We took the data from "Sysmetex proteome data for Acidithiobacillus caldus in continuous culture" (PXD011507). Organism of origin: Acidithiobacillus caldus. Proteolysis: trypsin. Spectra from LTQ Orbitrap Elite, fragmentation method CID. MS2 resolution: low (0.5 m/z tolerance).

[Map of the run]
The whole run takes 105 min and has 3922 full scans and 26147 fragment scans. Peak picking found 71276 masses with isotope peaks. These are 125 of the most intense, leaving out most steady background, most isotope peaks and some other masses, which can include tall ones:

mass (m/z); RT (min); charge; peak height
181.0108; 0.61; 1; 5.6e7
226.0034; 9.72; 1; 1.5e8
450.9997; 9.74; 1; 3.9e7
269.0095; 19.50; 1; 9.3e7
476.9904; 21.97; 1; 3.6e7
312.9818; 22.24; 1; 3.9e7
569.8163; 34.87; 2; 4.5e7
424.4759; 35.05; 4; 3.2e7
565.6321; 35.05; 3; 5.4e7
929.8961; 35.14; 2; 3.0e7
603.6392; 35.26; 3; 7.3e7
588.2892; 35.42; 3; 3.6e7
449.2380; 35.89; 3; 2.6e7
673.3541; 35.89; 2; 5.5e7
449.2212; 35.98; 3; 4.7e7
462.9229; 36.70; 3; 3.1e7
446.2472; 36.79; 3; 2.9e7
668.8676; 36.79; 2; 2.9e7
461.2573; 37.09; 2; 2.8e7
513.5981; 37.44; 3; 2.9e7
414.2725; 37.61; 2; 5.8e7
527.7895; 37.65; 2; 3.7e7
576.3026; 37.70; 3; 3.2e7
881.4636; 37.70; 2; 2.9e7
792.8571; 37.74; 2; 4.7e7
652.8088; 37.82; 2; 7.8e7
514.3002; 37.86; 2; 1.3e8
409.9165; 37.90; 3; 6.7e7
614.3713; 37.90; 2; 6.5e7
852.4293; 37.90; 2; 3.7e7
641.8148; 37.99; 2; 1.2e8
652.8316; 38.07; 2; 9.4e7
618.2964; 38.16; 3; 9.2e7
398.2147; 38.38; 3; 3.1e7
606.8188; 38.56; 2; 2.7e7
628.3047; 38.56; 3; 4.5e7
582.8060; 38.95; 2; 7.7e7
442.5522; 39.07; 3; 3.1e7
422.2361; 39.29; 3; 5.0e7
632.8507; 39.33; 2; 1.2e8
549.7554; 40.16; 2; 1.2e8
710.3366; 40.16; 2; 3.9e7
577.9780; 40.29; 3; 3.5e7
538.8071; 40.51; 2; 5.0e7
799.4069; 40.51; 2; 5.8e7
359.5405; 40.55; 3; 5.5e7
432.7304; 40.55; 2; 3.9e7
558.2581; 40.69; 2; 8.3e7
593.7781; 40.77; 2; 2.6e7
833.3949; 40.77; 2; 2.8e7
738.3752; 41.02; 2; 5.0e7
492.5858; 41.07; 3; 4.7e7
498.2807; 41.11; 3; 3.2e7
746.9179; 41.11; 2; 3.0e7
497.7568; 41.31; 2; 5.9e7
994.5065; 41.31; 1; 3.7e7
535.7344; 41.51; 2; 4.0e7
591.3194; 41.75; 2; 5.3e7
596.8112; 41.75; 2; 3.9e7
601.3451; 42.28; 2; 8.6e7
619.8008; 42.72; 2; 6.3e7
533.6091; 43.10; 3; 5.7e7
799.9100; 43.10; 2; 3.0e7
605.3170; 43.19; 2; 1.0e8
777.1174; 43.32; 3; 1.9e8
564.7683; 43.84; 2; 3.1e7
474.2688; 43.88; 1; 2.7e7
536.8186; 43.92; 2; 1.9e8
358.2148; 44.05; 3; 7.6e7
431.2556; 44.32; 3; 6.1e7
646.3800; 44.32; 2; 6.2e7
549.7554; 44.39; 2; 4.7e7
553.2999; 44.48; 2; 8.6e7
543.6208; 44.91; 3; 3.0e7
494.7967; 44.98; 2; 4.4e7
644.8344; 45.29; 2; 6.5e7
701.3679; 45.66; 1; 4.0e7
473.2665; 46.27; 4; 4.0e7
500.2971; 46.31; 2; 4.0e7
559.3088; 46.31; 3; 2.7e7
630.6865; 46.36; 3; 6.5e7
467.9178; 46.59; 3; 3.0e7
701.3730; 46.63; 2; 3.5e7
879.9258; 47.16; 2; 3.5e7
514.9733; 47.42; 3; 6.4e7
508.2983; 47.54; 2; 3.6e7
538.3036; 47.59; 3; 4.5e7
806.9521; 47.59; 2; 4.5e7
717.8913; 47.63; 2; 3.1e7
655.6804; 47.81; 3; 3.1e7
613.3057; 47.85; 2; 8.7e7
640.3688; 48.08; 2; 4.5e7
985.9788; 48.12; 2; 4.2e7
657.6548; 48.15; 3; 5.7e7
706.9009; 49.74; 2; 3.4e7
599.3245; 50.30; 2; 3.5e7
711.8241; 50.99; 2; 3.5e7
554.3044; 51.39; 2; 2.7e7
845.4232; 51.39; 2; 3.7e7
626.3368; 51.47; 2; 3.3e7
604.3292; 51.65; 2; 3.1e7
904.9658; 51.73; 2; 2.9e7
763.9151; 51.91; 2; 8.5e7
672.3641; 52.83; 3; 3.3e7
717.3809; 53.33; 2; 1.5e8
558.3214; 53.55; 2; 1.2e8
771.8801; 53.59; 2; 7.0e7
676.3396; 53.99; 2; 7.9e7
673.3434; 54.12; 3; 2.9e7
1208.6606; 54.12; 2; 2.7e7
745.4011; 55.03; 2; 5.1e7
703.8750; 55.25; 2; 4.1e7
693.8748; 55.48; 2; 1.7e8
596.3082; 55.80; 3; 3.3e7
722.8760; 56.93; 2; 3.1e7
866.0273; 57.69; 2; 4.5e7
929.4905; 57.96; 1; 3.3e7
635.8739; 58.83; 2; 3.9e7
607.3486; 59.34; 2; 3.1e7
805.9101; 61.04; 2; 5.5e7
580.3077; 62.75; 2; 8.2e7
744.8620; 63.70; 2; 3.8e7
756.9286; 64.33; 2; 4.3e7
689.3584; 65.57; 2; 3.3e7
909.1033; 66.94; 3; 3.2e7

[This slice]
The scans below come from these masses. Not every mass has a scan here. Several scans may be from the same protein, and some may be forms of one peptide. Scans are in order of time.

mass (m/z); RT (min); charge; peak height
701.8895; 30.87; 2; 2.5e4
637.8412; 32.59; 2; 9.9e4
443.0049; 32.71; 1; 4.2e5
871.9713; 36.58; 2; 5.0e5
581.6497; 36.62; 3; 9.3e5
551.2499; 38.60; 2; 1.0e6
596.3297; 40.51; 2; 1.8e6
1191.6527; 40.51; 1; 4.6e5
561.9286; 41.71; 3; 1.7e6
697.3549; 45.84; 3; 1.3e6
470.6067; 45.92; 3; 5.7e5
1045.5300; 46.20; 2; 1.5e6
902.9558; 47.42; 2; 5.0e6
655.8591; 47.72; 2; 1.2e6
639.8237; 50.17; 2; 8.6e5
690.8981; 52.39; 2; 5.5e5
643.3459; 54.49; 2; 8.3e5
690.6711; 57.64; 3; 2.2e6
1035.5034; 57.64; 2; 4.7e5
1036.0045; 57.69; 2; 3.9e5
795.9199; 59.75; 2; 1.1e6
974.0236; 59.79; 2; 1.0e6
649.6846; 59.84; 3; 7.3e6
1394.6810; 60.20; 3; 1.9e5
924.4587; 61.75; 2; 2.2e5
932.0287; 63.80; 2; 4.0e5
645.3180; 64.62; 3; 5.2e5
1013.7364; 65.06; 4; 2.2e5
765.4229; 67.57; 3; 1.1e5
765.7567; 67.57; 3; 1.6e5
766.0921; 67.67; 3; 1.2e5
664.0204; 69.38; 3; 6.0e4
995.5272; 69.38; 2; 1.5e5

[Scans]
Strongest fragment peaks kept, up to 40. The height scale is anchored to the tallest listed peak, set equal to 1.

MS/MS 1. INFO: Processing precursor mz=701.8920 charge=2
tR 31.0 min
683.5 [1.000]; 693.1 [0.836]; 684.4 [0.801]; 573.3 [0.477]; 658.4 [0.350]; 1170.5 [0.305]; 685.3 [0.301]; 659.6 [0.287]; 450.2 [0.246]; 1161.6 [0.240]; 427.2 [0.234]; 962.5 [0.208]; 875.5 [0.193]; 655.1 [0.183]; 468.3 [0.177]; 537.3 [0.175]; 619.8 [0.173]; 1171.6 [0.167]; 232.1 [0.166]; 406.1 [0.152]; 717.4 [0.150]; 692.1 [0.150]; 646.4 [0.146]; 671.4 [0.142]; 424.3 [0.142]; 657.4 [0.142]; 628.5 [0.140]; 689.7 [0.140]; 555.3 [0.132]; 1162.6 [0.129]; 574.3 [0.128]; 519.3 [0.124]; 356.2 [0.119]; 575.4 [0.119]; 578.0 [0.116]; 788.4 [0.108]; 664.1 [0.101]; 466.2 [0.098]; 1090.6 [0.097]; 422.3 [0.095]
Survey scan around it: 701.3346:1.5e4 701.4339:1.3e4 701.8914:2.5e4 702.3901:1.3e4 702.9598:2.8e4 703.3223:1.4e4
ID: KLAQSSAAAASEIR
Confidence in the match: 0.99
Peak identities: 424.3 b4-NH3, 575.4 y5, 646.4 y6, 658.4 a7, 693.1 p-H2O^2, 717.4 y7, 788.4 y8, 875.5 y9, 962.5 y10, 1090.6 y11, 1161.6 y12, 1162.6 y12 13C

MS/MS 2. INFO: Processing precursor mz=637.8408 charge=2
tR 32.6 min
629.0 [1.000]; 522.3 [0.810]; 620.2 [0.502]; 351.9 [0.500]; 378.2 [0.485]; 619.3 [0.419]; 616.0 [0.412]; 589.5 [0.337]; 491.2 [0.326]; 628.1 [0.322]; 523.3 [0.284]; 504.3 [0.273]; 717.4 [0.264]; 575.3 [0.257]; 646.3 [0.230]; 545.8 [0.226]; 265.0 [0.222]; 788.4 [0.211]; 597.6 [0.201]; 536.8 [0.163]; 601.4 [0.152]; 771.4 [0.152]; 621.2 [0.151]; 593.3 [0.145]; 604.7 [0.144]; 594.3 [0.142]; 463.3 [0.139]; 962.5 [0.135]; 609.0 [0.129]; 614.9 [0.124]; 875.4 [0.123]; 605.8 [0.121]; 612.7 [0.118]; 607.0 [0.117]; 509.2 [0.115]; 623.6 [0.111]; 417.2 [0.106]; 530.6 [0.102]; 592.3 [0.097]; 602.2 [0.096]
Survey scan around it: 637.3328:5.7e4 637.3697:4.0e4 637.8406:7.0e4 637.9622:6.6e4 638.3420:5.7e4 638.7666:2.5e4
Relative to scan 1, the neutral mass is about 128.10 Da lighter. The peaks in common include scan 1's y5, y6, y7, y8, y9 and y10.
ID: LAQSSAAAASEIR
Confidence in the match: 0.99
Peak identities: 417.2 y3, 504.3 y4, 545.8 y11^2, 575.3 y5, 629.0 p-H2O^2, 646.3 y6, 717.4 y7, 771.4 b9, 788.4 y8, 875.4 y9, 962.5 y10

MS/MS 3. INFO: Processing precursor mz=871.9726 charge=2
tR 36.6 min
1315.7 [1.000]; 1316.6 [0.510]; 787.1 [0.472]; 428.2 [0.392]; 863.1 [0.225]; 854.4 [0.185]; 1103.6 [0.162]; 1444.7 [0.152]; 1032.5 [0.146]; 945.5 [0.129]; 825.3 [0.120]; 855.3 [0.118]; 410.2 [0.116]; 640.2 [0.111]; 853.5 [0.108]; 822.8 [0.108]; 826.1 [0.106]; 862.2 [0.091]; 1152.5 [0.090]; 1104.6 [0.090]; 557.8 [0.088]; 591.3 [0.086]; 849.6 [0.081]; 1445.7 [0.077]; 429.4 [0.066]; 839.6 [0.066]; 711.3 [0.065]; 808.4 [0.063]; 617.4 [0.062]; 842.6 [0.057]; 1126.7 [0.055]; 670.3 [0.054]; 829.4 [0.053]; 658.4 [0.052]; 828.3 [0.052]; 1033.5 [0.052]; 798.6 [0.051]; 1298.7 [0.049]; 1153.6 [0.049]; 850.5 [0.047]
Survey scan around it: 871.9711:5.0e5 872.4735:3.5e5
ID: VAKEPDASASGLTQLQK
Confidence in the match: 0.99
Peak identities: 410.2 b4-H2O, 428.2 b4, 429.4 b4 13C, 617.4 y5, 640.2 b6, 658.4 y13^2, 711.3 b7, 787.1 y15^2, 822.8 y16^2, 863.1 p-H2O^2, 945.5 y9, 1032.5 y10, 1033.5 y10 13C, 1103.6 y11, 1104.6 y11 13C, 1126.7 b12, 1298.7 y13-NH3, 1315.7 y13, 1316.6 y13 13C, 1444.7 y14, 1445.7 y14 13C

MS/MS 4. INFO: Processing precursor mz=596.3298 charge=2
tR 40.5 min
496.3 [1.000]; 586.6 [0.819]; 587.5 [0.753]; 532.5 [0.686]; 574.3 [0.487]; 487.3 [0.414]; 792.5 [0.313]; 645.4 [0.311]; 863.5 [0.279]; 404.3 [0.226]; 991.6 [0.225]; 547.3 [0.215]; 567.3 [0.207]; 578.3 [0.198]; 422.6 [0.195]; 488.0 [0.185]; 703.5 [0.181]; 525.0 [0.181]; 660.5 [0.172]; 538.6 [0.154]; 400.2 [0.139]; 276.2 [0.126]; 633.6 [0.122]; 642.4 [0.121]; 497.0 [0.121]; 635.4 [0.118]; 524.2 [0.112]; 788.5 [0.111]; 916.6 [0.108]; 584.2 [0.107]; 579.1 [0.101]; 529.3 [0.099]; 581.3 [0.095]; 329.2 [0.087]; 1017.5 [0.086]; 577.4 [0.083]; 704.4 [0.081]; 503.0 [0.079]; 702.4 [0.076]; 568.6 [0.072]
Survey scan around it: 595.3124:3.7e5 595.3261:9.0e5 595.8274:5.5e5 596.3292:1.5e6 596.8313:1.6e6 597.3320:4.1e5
ID: TVQAFLQQTR
Confidence in the match: 0.99
Peak identities: 276.2 y2, 329.2 b3, 400.2 b4, 404.3 y3, 487.3 y8-H2O^2, 496.3 y8^2, 529.3 b5-H2O, 547.3 b5, 642.4 b6-H2O, 645.4 y5, 660.5 b6, 788.5 b7, 792.5 y6, 863.5 y7, 916.6 b8, 991.6 y8, 1017.5 b9

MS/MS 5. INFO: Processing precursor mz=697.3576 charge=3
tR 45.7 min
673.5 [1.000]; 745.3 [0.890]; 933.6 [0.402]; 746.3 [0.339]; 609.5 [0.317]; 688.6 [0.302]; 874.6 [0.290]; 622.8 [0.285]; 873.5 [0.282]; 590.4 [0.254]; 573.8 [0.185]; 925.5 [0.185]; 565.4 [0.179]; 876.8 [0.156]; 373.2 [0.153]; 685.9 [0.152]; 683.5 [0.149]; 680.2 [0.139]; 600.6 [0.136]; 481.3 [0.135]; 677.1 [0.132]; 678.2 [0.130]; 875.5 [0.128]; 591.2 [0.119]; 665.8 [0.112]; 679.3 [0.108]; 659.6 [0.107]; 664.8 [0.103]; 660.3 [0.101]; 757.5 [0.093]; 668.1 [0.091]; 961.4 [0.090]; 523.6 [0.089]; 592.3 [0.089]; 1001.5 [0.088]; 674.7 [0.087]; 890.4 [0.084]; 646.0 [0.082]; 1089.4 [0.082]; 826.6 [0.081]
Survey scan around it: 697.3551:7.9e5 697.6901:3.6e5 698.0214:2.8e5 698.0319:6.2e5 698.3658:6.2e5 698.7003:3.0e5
ID: ERAAYWLAQGAQPSDTVAR
Confidence in the match: 0.90
Peak identities: 373.2 y7^2, 481.3 b8^2, 573.8 b10^2, 609.5 b11^2, 673.5 b12^2, 745.3 y7, 746.3 y7 13C, 873.5 y8 or b16^2, 890.4 b7, 961.4 b8, 1001.5 y10, 1089.4 b9

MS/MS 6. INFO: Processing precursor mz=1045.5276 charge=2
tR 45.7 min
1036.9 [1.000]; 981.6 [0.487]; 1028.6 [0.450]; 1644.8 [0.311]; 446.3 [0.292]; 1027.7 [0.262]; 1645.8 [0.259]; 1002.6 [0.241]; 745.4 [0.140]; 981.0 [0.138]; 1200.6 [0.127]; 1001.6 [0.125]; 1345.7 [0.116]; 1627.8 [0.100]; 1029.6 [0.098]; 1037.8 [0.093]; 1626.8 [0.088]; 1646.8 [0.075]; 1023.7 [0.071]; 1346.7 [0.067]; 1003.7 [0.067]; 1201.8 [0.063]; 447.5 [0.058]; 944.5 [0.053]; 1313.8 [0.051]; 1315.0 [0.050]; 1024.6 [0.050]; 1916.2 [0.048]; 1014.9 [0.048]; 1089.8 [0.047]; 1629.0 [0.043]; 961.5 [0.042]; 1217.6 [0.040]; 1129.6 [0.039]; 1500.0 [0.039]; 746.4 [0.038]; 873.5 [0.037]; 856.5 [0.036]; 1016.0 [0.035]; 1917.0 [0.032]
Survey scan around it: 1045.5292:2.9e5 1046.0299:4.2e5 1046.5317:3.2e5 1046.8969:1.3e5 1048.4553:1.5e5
Same neutral mass as scan 5, in a different charge state and at about the same time. Shared peaks include scan 5's b8, b9, y7 and y10.
ID: ERAAYWLAQGAQPSDTVAR
Confidence in the match: 0.99
Peak identities: 446.3 y4, 447.5 y4 13C, 745.4 y7, 746.4 y7 13C, 856.5 y8-NH3, 961.5 b8, 981.0 y18^2, 1001.6 y10, 1036.9 p-H2O^2, 1089.8 b9, 1200.6 y12, 1201.8 y12 13C, 1217.6 b11, 1313.8 y13, 1315.0 y13 13C, 1345.7 b12, 1346.7 b12 13C, 1500.0 y14, 1626.8 b15-H2O, 1627.8 b15-NH3, 1629.0 b15-NH3 13C, 1644.8 b15, 1916.2 b18, 1917.0 b18 13C

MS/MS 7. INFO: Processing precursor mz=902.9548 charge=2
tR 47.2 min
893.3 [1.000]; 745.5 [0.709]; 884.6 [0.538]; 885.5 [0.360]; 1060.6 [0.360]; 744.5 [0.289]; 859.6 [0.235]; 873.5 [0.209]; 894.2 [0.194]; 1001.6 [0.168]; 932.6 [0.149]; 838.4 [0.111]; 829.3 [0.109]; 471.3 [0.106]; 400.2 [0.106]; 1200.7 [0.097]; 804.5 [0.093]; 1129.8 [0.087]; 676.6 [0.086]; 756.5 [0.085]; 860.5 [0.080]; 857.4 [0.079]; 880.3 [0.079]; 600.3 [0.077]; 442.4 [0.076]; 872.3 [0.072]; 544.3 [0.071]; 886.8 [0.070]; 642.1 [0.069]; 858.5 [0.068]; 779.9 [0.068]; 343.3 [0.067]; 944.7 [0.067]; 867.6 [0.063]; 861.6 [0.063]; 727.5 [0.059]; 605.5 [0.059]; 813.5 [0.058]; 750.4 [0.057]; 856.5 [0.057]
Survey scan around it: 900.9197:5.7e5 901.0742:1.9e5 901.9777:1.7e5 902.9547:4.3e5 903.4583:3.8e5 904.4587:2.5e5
Compared with scan 6, this peptide measures about 285.15 Da lighter. Recurring here: that scan's y7, y10 and y12. Moved by the same mass: scan 6's b8 to 676.6 (b6 here), b9 to 804.5 (b7 here), b11 to 932.6 (b9 here), b12 to 1060.6 (b10 here).
ID: AAYWLAQGAQPSDTVAR
Confidence in the match: 0.99
Peak identities: 544.3 y5-NH3, 605.5 b5, 676.6 b6, 727.5 y7-H2O, 745.5 y7, 804.5 b7, 856.5 y8-NH3, 861.6 b8, 867.6 y16^2, 873.5 y8, 932.6 b9, 944.7 y9, 1001.6 y10, 1060.6 b10, 1129.8 y11, 1200.7 y12

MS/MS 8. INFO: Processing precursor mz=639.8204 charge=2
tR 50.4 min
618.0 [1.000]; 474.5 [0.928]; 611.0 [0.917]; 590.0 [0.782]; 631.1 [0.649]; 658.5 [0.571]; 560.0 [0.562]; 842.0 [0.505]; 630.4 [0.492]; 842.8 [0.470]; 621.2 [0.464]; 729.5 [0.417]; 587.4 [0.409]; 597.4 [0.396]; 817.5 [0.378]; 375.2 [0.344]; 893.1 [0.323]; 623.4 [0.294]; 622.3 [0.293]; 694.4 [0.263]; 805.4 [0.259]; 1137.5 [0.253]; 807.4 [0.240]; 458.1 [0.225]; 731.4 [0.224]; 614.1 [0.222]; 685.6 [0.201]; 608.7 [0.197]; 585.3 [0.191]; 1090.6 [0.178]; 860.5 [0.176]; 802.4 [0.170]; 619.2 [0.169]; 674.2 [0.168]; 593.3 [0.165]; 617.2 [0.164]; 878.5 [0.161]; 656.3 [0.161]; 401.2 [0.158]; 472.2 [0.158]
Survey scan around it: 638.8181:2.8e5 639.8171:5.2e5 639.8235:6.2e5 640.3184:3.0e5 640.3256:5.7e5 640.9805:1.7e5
ID: TSDDMAAIVLSR
Confidence in the match: 0.90
Peak identities: 375.2 y3, 401.2 b4-H2O, 474.5 y4, 587.4 y5, 593.3 a6, 621.2 b6, 631.1 p-H2O^2, 658.5 y6, 674.2 b7-H2O, 729.5 y7, 805.4 b8, 860.5 y8, 1090.6 y10

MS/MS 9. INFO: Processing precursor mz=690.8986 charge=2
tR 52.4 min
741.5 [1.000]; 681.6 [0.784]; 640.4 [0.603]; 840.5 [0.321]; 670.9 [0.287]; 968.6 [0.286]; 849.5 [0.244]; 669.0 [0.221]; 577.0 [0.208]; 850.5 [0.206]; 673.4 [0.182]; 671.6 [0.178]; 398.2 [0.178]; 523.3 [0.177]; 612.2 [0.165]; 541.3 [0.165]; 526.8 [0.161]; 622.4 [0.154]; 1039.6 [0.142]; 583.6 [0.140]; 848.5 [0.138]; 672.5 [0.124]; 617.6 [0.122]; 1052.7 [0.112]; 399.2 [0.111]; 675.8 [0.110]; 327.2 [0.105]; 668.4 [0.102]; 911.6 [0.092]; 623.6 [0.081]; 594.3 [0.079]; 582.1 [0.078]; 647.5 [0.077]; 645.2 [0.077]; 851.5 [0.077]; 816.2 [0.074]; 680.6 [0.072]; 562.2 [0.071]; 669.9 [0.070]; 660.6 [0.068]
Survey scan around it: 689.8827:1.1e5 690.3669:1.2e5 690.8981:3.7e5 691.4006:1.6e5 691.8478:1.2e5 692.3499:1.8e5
ID: EVLAGAVPAEVIGR
Confidence in the match: 0.90
Peak identities: 327.2 y3-H2O, 523.3 b6-H2O, 541.3 b6, 577.0 y12^2, 617.6 y13-H2O^2, 622.4 b7-H2O, 623.6 b7-H2O 13C, 640.4 b7, 681.6 p-H2O^2, 741.5 y7, 840.5 y8, 911.6 y9, 968.6 y10, 1039.6 y11

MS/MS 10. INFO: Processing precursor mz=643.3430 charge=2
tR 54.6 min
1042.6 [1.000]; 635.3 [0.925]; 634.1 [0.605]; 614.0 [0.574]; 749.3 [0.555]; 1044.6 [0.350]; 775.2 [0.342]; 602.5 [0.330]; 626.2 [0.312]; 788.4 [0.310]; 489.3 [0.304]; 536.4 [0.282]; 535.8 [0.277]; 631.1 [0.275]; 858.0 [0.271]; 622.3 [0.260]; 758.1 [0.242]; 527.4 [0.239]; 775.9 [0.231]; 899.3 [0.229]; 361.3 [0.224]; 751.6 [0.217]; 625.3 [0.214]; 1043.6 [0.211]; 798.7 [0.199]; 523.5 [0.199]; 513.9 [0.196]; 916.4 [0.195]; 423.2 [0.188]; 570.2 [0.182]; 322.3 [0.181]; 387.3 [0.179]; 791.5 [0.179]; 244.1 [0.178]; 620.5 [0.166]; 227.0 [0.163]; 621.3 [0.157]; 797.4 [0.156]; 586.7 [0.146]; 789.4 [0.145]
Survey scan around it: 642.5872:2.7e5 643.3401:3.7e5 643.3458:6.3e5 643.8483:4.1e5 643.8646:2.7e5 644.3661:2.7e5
ID: LQQQWLQWR
Confidence in the match: 0.90
Peak identities: 361.3 y2, 489.3 y3, 586.7 y8^2, 602.5 y4, 634.1 p-H2O^2, 635.3 p-NH3^2, 788.4 y5, 789.4 y5 13C, 797.4 b6, 916.4 y6, 1044.6 y7

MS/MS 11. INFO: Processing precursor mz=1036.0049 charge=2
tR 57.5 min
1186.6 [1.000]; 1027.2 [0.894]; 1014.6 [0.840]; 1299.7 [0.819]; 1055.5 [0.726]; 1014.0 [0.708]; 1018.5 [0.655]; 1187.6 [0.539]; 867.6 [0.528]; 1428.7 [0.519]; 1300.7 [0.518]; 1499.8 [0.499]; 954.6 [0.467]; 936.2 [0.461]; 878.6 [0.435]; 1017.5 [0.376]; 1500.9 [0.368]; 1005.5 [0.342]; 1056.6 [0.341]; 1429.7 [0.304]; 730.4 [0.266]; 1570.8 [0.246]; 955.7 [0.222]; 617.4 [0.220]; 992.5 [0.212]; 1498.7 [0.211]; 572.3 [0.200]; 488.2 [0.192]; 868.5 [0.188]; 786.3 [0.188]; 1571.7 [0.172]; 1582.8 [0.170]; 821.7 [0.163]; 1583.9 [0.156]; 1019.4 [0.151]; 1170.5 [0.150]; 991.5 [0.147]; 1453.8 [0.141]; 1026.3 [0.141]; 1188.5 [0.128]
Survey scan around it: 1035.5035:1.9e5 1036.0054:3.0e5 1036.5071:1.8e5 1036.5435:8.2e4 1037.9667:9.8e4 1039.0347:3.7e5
ID: AQDNAAAELMTSHLEALER with an M+1 precursor
Confidence in the match: 0.95
Peak identities: 488.2 y4, 617.4 y5, 730.4 y6, 786.3 y14^2, 821.7 y15^2, 867.6 y7, 868.5 y7 13C, 878.6 y16^2, 936.2 y17^2, 954.6 y8, 955.7 y8 13C, 1026.3 p-H2O^2, 1055.5 y9, 1056.6 y9 13C, 1186.6 y10, 1187.6 y10 13C, 1299.7 y11, 1300.7 y11 13C, 1428.7 y12, 1429.7 y12 13C, 1453.8 b14, 1499.8 y13, 1500.9 y13 13C, 1570.8 y14, 1571.7 y14 13C, 1582.8 b15, 1583.9 b15 13C

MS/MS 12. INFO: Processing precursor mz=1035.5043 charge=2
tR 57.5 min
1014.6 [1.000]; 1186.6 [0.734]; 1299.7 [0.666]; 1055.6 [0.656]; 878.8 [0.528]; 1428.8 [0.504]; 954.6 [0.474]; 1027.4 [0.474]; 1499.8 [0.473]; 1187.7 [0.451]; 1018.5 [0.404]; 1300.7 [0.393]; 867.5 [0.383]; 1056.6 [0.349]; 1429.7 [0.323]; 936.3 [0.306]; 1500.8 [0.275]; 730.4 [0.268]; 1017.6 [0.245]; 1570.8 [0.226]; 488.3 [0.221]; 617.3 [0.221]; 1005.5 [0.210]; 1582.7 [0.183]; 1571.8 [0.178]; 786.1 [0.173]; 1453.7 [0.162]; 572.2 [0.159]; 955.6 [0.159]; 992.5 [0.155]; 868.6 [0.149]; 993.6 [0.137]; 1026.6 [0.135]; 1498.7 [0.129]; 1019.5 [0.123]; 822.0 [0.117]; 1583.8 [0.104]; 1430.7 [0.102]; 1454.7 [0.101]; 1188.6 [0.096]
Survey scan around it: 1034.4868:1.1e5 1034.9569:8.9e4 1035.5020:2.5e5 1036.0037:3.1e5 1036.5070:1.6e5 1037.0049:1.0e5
ID: AQDNAAAELMTSHLEALER
Confidence in the match: 0.99
Peak identities: 488.3 y4, 617.3 y5, 730.4 y6, 786.1 y14^2, 867.5 y7, 868.6 y7 13C, 878.8 y16^2, 936.3 y17^2, 954.6 y8, 955.6 y8 13C, 1026.6 p-H2O^2, 1027.4 p-NH3^2, 1055.6 y9, 1056.6 y9 13C, 1186.6 y10, 1187.7 y10 13C, 1299.7 y11, 1300.7 y11 13C, 1428.8 y12, 1429.7 y12 13C, 1453.7 b14, 1454.7 b14 13C, 1499.8 y13, 1500.8 y13 13C, 1570.8 y14, 1571.8 y14 13C, 1582.7 b15, 1583.8 b15 13C

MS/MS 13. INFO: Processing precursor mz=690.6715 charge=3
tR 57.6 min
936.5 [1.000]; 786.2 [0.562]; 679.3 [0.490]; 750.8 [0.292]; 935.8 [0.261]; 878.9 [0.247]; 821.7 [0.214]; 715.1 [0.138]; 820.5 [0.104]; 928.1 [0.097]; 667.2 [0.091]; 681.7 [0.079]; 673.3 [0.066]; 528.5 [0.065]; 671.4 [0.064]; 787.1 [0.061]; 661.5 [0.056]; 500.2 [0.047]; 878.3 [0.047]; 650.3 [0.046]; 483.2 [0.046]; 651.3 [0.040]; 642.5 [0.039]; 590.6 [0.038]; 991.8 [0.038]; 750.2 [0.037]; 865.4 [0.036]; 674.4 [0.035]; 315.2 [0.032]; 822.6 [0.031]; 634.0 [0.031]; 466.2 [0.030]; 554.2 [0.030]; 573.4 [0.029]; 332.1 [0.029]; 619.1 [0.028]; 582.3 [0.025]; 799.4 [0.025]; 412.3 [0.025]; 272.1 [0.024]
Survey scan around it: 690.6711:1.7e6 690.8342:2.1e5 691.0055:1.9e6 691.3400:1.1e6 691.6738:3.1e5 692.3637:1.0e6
ID: AQDNAAAELMTSHLEALER
Confidence in the match: 0.90
Peak identities: 315.2 b3, 483.2 b5-NH3, 500.2 b5, 528.5 y9^2, 554.2 b6-NH3, 650.3 y11^2, 667.2 y18^3, 715.1 y12^2, 750.8 y13^2, 786.2 y14^2, 821.7 y15^2, 935.8 y17^2

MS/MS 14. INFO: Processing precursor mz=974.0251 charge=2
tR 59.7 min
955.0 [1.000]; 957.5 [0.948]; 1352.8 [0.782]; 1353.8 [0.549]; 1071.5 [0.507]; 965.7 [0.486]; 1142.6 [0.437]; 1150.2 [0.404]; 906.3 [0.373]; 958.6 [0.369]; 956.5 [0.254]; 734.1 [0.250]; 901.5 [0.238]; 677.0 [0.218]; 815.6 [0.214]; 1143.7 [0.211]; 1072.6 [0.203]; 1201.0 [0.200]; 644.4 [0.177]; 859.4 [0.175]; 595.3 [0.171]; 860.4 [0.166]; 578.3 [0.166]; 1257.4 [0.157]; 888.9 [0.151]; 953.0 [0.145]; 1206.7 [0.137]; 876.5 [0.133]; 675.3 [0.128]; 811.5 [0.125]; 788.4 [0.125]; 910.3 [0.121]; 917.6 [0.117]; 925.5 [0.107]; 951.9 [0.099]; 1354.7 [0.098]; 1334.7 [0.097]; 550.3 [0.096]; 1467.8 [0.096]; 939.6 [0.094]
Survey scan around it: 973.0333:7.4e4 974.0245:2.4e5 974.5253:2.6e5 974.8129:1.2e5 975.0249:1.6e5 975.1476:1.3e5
ID: LGFYNPIANPSELRIDK
Confidence in the match: 0.99
Peak identities: 578.3 b5-NH3, 595.3 b5, 644.4 y5, 675.3 b6-NH3, 677.0 y12^2, 734.1 y13^2, 788.4 b7-NH3, 815.6 y14^2, 859.4 b8-NH3, 860.4 y7, 876.5 b8, 888.9 y15^2, 917.6 y16^2, 939.6 y8-H2O, 957.5 y8, 958.6 y8 13C, 1071.5 y9, 1072.6 y9 13C, 1142.6 y10, 1143.7 y10 13C, 1334.7 y12-H2O, 1352.8 y12, 1353.8 y12 13C

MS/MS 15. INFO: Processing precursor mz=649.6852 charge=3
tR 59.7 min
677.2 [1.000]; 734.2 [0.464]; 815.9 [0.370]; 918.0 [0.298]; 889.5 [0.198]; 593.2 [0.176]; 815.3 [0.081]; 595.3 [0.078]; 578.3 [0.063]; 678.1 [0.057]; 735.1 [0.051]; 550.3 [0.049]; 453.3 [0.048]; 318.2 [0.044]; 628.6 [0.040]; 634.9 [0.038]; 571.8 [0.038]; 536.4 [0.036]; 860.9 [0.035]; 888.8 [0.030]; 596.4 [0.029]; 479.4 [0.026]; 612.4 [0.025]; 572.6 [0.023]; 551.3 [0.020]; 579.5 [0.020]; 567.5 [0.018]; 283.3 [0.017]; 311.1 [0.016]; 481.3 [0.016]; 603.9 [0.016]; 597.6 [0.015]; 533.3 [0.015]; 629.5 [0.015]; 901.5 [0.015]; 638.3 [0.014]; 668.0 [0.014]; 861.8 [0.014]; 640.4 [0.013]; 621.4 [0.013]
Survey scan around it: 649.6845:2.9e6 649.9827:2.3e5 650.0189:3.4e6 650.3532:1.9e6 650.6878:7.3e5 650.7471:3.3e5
The same neutral mass as scan 14, in a different charge state and at about the same time. Shared peaks include that scan's b5, y12^2, y13^2, y14^2 and y16^2.
ID: LGFYNPIANPSELRIDK
Confidence in the match: 0.99
Peak identities: 318.2 b3, 453.3 a4, 479.4 y8^2, 536.4 y9^2, 571.8 y10^2, 578.3 b5-NH3, 579.5 b5-NH3 13C, 593.2 y15^3, 595.3 b5, 596.4 b5 13C, 628.6 y11^2, 677.2 y12^2, 734.2 y13^2, 815.3 y14^2, 918.0 y16^2

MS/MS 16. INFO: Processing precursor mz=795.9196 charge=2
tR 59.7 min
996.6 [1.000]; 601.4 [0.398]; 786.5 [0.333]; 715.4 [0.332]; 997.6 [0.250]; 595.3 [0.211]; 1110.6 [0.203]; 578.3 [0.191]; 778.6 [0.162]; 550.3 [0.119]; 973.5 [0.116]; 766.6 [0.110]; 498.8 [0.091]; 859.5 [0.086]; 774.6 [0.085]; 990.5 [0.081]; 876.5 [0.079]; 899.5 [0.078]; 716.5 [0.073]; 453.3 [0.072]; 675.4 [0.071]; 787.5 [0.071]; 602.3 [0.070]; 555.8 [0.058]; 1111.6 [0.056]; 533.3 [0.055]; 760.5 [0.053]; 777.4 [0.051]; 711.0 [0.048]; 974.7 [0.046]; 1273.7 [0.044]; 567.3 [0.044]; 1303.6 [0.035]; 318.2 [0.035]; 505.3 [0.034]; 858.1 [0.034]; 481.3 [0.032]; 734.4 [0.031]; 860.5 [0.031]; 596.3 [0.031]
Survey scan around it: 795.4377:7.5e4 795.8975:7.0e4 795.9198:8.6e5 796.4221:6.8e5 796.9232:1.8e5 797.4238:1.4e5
Compared with scan 15, this peptide measures about 356.21 Da lighter. The peaks in common include scan 15's b3 and b5. Moved by the same mass, divided by the ion's charge: scan 15's y12^2 to 498.8 (y9^2 here), y13^2 to 555.8 (y10^2 here).
ID: LGFYNPIANPSELR
Confidence in the match: 0.99
Peak identities: 318.2 b3, 453.3 a4, 481.3 b4, 498.8 y9^2, 555.8 y10^2, 567.3 a5, 578.3 b5-NH3, 595.3 b5, 596.3 b5 13C, 601.4 y5, 602.3 y5 13C, 675.4 b6-NH3, 711.0 y12^2, 715.4 y6, 716.5 y6 13C, 777.4 a7, 786.5 y7, 859.5 b8-NH3, 860.5 b8-NH3 13C, 876.5 b8, 899.5 y8, 973.5 b9-NH3, 974.7 b9-NH3 13C, 990.5 b9, 996.6 y9, 997.6 y9 13C, 1110.6 y10, 1111.6 y10 13C, 1273.7 y11, 1303.6 b12

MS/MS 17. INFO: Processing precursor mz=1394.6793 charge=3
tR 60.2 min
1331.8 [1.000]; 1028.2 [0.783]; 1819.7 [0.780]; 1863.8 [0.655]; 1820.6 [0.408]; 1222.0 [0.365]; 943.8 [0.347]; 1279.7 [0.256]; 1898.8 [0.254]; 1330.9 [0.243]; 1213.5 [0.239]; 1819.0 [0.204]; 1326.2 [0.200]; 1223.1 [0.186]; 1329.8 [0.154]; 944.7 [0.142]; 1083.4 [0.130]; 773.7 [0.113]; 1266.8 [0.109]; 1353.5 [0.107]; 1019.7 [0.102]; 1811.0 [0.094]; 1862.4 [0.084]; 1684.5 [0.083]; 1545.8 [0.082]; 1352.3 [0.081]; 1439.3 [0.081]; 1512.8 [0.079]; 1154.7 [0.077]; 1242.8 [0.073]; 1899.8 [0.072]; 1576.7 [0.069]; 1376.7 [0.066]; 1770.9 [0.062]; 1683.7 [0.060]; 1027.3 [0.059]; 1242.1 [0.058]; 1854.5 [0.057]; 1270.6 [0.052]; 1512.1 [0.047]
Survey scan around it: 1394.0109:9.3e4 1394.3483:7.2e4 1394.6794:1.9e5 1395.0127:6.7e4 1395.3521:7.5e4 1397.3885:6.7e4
ID: STPVASPSSSQQFTAFNPYQPAPN(+0.98)EPYMSPAQLAHFRK with an M+2 precursor
Confidence in the match: 0.80
Runners-up: STPVASPSSSQQFTAFNPYQPAPNEPYMSPAQ(+0.98)LAHFRK with an M+2 precursor - 0.05
Peak identities under the best match: 773.7 y13^2, 943.8 y16^2, 1028.2 y18^2, 1083.4 y19-H2O^2 or y19-NH3^2, 1154.7 y10, 1213.5 y32^3 or y21-H2O^2, 1222.0 y21^2, 1512.1 y26^2, 1545.8 y13, 1576.7 y27^2, 1683.7 y29^2, 1770.9 y31^2, 1819.7 y32^2, 1898.8 y34^2

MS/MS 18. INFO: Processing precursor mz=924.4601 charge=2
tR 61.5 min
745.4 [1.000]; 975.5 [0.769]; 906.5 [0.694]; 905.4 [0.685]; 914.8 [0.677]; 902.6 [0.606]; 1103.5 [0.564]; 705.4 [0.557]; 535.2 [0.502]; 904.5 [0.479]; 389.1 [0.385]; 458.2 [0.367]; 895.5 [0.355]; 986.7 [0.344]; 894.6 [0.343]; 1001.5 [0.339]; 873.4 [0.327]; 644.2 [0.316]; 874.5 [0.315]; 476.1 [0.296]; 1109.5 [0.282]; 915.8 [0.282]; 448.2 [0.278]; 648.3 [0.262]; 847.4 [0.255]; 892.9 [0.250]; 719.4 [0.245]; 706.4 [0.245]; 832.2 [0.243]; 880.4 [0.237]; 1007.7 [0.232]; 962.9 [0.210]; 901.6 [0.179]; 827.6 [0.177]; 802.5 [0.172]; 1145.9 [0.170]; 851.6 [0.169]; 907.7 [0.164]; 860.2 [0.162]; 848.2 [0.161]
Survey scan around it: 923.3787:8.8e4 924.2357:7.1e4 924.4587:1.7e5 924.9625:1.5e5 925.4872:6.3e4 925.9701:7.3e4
Compared with scan 7, the neutral mass is about 43.01 Da heavier. Shared peaks include scan 7's y7, y8 and y10. Moved by the same mass: that scan's b6 to 719.4, b7 to 847.4, b8 to 904.5, b9 to 975.5, b10 to 1103.5.
ID: (+43.01)-AAYWLAQGAQPSDTVAR
Confidence in the match: 0.90
Peak identities: 535.2 b4, 648.3 b5 or y6, 719.4 b6, 745.4 y7, 832.2 y15^2, 847.4 b7, 873.4 y8, 904.5 b8, 975.5 b9, 1001.5 y10, 1103.5 b10

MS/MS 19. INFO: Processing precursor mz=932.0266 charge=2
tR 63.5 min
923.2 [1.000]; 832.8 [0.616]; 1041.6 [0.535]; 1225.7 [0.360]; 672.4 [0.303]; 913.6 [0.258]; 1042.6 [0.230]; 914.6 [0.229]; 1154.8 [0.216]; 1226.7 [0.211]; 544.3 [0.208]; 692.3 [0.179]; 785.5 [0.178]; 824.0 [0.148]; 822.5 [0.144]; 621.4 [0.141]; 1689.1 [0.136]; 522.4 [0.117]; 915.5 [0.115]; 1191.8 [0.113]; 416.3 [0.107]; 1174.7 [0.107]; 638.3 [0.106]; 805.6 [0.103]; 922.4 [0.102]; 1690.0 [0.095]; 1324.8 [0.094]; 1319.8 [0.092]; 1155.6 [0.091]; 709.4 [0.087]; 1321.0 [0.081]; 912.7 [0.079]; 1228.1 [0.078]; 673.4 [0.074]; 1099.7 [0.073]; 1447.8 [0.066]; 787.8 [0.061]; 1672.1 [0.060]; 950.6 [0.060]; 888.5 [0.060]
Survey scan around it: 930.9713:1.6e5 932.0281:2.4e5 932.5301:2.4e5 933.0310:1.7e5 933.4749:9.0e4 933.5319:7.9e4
ID: QAPELVAIQQLQQQIR
Confidence in the match: 0.99
Peak identities: 416.3 y3, 522.4 b5-NH3, 544.3 y4, 621.4 b6-NH3, 638.3 b6, 672.4 y5, 673.4 y5 13C, 692.3 b7-NH3, 709.4 b7, 785.5 y6, 822.5 b8, 832.8 y14^2, 913.6 y7, 923.2 p-H2O^2, 950.6 b9, 1041.6 y8, 1042.6 y8 13C, 1154.8 y9, 1155.6 y9 13C, 1174.7 b11-NH3, 1191.8 b11, 1225.7 y10, 1226.7 y10 13C, 1319.8 b12, 1321.0 b12 13C, 1324.8 y11, 1447.8 b13, 1672.1 b15-NH3, 1689.1 b15, 1690.0 b15 13C

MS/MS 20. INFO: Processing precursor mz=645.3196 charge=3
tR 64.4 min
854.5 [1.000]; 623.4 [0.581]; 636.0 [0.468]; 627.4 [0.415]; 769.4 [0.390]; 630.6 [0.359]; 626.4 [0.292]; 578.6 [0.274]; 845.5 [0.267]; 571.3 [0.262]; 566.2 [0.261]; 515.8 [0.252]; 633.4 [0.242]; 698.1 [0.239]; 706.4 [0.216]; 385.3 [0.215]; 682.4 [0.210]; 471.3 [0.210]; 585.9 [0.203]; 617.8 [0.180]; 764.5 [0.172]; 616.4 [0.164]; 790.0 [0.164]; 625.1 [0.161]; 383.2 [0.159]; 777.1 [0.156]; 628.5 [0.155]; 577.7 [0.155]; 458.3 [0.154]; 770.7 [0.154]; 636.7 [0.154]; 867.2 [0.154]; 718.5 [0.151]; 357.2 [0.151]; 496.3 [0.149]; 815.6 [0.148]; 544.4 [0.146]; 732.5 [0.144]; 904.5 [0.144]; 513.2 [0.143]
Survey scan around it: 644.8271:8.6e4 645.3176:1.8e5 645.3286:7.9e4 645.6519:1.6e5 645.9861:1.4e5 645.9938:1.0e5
ID: ILEDWRDELMTEVER
Confidence in the match: 0.70
Peak identities: 385.3 y3-H2O, 471.3 b4, 585.9 b9^2, 616.4 y5-NH3, 630.6 y10-H2O^2, 633.4 y5, 732.5 y11^2, 764.5 y6, 790.0 y12^2, 854.5 y13^2

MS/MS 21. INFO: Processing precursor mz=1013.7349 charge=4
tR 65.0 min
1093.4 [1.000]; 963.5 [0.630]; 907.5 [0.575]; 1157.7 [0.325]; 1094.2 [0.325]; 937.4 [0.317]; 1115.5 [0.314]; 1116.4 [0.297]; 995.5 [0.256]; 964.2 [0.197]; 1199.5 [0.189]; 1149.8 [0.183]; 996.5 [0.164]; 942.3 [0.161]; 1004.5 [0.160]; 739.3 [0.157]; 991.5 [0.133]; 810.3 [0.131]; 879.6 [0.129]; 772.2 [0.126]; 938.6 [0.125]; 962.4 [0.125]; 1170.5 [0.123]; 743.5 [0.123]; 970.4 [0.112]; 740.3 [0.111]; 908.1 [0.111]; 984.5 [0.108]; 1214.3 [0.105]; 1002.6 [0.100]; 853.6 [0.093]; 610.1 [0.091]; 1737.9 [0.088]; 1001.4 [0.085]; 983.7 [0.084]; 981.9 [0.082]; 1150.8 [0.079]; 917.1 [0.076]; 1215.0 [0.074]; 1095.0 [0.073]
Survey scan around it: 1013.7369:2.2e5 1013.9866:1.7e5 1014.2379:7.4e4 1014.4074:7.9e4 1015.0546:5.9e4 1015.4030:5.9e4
ID: STPVASPSSSQQFTAFNPYQPAPNEPYMSPAQLAHFR with an M+1 precursor
Confidence in the match: 0.30
Runners-up: STPVASPSSSQQFTAFNPYQ(+0.98)PAPNEPYMSPAQLAHFR - 0.15; STPVASPSSSQQFTAFN(+0.98)PYQPAPNEPYMSPAQLAHFR - 0.10; STPVASPSSSQQ(+0.98)FTAFNPYQPAPNEPYMSPAQLAHFR - 0.05
Peak identities under the best match: 772.2 y20^3, 810.3 y21^3, 879.6 y15^2, 963.5 y17^2, 1157.7 y10 or y20^2, 1170.5 y31^3, 1199.5 y32^3, 1215.0 y21^2, 1737.9 b17

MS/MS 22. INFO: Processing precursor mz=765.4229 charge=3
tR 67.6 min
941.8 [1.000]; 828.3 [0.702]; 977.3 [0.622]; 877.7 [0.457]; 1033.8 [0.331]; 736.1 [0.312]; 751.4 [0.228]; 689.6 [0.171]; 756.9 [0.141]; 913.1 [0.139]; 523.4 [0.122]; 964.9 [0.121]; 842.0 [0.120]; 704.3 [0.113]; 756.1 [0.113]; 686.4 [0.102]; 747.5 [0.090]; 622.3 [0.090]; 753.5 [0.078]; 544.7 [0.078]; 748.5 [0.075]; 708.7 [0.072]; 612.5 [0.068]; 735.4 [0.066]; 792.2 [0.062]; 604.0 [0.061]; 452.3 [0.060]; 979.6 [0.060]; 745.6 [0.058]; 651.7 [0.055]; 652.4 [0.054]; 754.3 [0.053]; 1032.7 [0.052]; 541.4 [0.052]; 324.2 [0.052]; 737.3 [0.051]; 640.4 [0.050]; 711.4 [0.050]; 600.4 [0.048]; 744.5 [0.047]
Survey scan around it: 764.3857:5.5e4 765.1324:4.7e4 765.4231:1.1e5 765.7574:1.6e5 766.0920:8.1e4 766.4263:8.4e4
Against scan 9, this peptide measures about 913.46 Da heavier. Recurring here: scan 9's b6 and b7. Moved by the same mass, divided by the ion's charge: scan 9's y12^2 to 1033.8 (y21^2 here).
ID: EVLAGAVPAEVIGRLEQGAASTR
Confidence in the match: 0.90
Peak identities: 324.2 b3-H2O, 452.3 b5-H2O, 523.4 b6-H2O, 541.4 b6, 604.0 b13^2, 622.3 b7-H2O or y19-H2O^3, 640.4 b7, 689.6 y21^3, 828.3 y16^2, 877.7 y17^2, 913.1 y18^2, 941.8 y19^2, 977.3 y20^2, 1033.8 y21^2

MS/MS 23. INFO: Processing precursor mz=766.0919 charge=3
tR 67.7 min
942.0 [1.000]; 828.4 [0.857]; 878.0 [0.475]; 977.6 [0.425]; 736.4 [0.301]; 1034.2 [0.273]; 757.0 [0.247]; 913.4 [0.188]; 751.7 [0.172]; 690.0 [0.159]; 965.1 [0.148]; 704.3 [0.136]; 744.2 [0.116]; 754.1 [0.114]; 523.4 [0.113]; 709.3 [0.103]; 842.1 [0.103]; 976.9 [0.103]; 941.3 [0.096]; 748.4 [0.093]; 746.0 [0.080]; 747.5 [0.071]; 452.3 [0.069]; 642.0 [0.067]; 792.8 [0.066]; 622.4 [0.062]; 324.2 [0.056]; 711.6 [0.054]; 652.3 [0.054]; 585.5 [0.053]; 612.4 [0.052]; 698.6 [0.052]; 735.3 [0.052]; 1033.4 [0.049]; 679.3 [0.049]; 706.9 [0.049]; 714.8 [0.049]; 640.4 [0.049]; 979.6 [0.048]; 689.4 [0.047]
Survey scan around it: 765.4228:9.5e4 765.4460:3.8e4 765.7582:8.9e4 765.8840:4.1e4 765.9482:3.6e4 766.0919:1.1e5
ID: EVLAGAVPAEVIGRLEQGAASTR with an M+2 precursor
Confidence in the match: 0.45
Runners-up: EVLAGAVPAEVIGRLEQ(+0.98)GAASTR with an M+1 precursor - 0.40
Peak identities under the best match: 324.2 b3-H2O, 452.3 b5-H2O, 523.4 b6-H2O, 585.5 y17^3, 612.4 a7, 640.4 b7, 679.3 y13^2, 744.2 y14^2, 828.4 y16^2, 878.0 y17^2, 913.4 y18^2, 941.3 y19^2, 976.9 y20^2, 1033.4 y21^2

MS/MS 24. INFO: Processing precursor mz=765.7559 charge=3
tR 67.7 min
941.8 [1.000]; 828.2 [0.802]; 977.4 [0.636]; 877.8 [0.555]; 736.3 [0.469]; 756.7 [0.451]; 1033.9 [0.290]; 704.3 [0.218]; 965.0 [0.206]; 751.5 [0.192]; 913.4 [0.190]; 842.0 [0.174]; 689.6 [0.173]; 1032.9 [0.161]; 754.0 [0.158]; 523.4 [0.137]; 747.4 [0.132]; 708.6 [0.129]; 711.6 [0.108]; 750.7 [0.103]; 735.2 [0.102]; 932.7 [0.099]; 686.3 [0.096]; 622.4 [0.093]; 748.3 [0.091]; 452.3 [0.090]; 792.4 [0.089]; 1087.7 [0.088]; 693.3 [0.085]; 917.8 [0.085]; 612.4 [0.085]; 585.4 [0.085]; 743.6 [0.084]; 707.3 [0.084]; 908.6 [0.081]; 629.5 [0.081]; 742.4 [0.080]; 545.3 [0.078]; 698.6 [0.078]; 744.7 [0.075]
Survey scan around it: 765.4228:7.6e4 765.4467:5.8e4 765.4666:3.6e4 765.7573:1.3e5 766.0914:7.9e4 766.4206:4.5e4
ID: EVLAGAVPAEVIGRLEQGAASTR with an M+1 precursor
Confidence in the match: 0.70
Runners-up: EVLAGAVPAEVIGRLEQ(+0.98)GAASTR - 0.20
Peak identities under the best match: 452.3 b5-H2O, 523.4 b6-H2O, 545.3 y6-NH3, 585.4 y17^3, 612.4 a7, 689.6 y21^3, 828.2 y16^2, 877.8 y17^2, 913.4 y18^2, 932.7 y9 or y19-H2O^2, 941.8 y19^2, 977.4 y20^2, 1033.9 y21^2

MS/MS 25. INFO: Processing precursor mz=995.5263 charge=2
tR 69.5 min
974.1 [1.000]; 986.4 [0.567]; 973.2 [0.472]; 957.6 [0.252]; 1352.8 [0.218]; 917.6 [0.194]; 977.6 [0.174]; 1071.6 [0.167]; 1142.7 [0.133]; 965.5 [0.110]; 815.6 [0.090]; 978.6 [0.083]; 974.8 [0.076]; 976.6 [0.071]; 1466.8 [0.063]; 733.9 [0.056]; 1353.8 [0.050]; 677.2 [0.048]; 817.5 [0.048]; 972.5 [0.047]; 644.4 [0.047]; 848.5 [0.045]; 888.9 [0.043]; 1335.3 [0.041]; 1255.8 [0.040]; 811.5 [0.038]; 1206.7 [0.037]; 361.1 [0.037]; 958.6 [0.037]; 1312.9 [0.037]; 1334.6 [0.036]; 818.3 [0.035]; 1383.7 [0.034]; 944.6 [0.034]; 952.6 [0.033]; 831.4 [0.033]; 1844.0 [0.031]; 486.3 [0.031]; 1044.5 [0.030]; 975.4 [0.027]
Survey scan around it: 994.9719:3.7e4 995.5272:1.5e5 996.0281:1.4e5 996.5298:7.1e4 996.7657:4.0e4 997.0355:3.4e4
Against scan 14, the neutral mass is about 43.00 Da heavier. The peaks in common include scan 14's y9, y10, y12, y12^2, y13^2, y14^2, y15^2 and y16^2.
ID: (+43.01)-LGFYNPIANPSELRIDK
Confidence in the match: 0.85
Peak identities: 361.1 b3, 644.4 y5, 677.2 y12^2, 733.9 y13^2, 815.6 y14^2, 831.4 b7-NH3, 848.5 b7, 888.9 y15^2, 917.6 y16^2, 957.6 y8, 958.6 y8 13C, 986.4 p-H2O^2, 1071.6 y9, 1142.7 y10, 1255.8 y11, 1352.8 y12, 1353.8 y12 13C, 1466.8 y13, 1844.0 b16

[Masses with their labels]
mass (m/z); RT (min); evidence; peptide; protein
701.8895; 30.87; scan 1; KLAQSSAAAASEIR; Chemotaxis protein (A0A1E7YVW1)
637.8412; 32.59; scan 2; LAQSSAAAASEIR; Chemotaxis protein (A0A1E7YVW1)
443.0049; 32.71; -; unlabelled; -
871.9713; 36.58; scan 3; VAKEPDASASGLTQLQK; Chemotaxis protein (A0A1E7YVW1)
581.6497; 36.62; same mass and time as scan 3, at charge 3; VAKEPDASASGLTQLQK; Chemotaxis protein (A0A1E7YVW1)
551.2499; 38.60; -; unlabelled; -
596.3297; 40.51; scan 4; TVQAFLQQTR; Chemotaxis protein (A0A1E7YVW1)
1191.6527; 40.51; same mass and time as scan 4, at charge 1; TVQAFLQQTR; Chemotaxis protein (A0A1E7YVW1)
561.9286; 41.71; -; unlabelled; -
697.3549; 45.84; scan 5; ERAAYWLAQGAQPSDTVAR; rpsP
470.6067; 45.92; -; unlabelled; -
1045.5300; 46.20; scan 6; ERAAYWLAQGAQPSDTVAR; rpsP
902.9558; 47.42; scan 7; AAYWLAQGAQPSDTVAR; rpsP
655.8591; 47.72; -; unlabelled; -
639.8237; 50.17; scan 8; TSDDMAAIVLSR; Chemotaxis protein (A0A1E7YVW1)
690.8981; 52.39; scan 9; EVLAGAVPAEVIGR; Uncharacterized protein (A0A1E7YU02)
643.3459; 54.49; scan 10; LQQQWLQWR; Chemotaxis protein (A0A1E7YVW1)
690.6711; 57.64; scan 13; AQDNAAAELMTSHLEALER; Chemotaxis protein (A0A1E7YVW1)
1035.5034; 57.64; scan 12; AQDNAAAELMTSHLEALER; Chemotaxis protein (A0A1E7YVW1)
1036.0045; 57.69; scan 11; AQDNAAAELMTSHLEALER with an M+1 precursor; Chemotaxis protein (A0A1E7YVW1)
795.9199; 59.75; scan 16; LGFYNPIANPSELR; rpsP
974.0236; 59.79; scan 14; LGFYNPIANPSELRIDK; rpsP
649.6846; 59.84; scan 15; LGFYNPIANPSELRIDK; rpsP
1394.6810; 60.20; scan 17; STPVASPSSSQQFTAFNPYQPAPN(+0.98)EPYMSPAQLAHFRK with an M+2 precursor (uncertain); dksA
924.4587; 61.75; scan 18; (+43.01)-AAYWLAQGAQPSDTVAR; rpsP
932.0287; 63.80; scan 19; QAPELVAIQQLQQQIR; Chemotaxis protein (A0A1E7YVW1)
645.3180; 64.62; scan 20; ILEDWRDELMTEVER (uncertain); dksA, if the peptide is right
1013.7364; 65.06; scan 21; STPVASPSSSQQFTAFNPYQPAPNEPYMSPAQLAHFR with an M+1 precursor (only a guess); dksA, if the peptide is right
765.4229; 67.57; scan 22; EVLAGAVPAEVIGRLEQGAASTR; Uncharacterized protein (A0A1E7YU02)
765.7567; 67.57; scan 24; EVLAGAVPAEVIGRLEQGAASTR with an M+1 precursor (uncertain); Uncharacterized protein (A0A1E7YU02)
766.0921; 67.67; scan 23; EVLAGAVPAEVIGRLEQGAASTR with an M+2 precursor (uncertain); Uncharacterized protein (A0A1E7YU02)
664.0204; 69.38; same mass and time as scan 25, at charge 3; (+43.01)-LGFYNPIANPSELRIDK; rpsP
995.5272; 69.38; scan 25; (+43.01)-LGFYNPIANPSELRIDK; rpsP

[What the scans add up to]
- Scans 1, 2, 3, 4, 8, 10, 11, 12, 13 and 19: 8 peptides of Chemotaxis protein (BAE27_04895, A0A1E7YVW1). These scans cover residues 147-156, 202-215, 263-293, 385-400, 409-425 and 430-438 of its 445 residues.
- Scans 5, 6, 7, 14, 15, 16, 18 and 25: 4 peptides of Small ribosomal subunit protein bS16 (rpsP, A0A1E7YRU7). These scans cover residues 36-71 of its 85 residues.
- Scans 9, 22, 23 and 24: 2 peptides of Uncharacterized protein (BAE30_10195, A0A1E7YU02). These scans cover residues 133-155 of its 157 residues.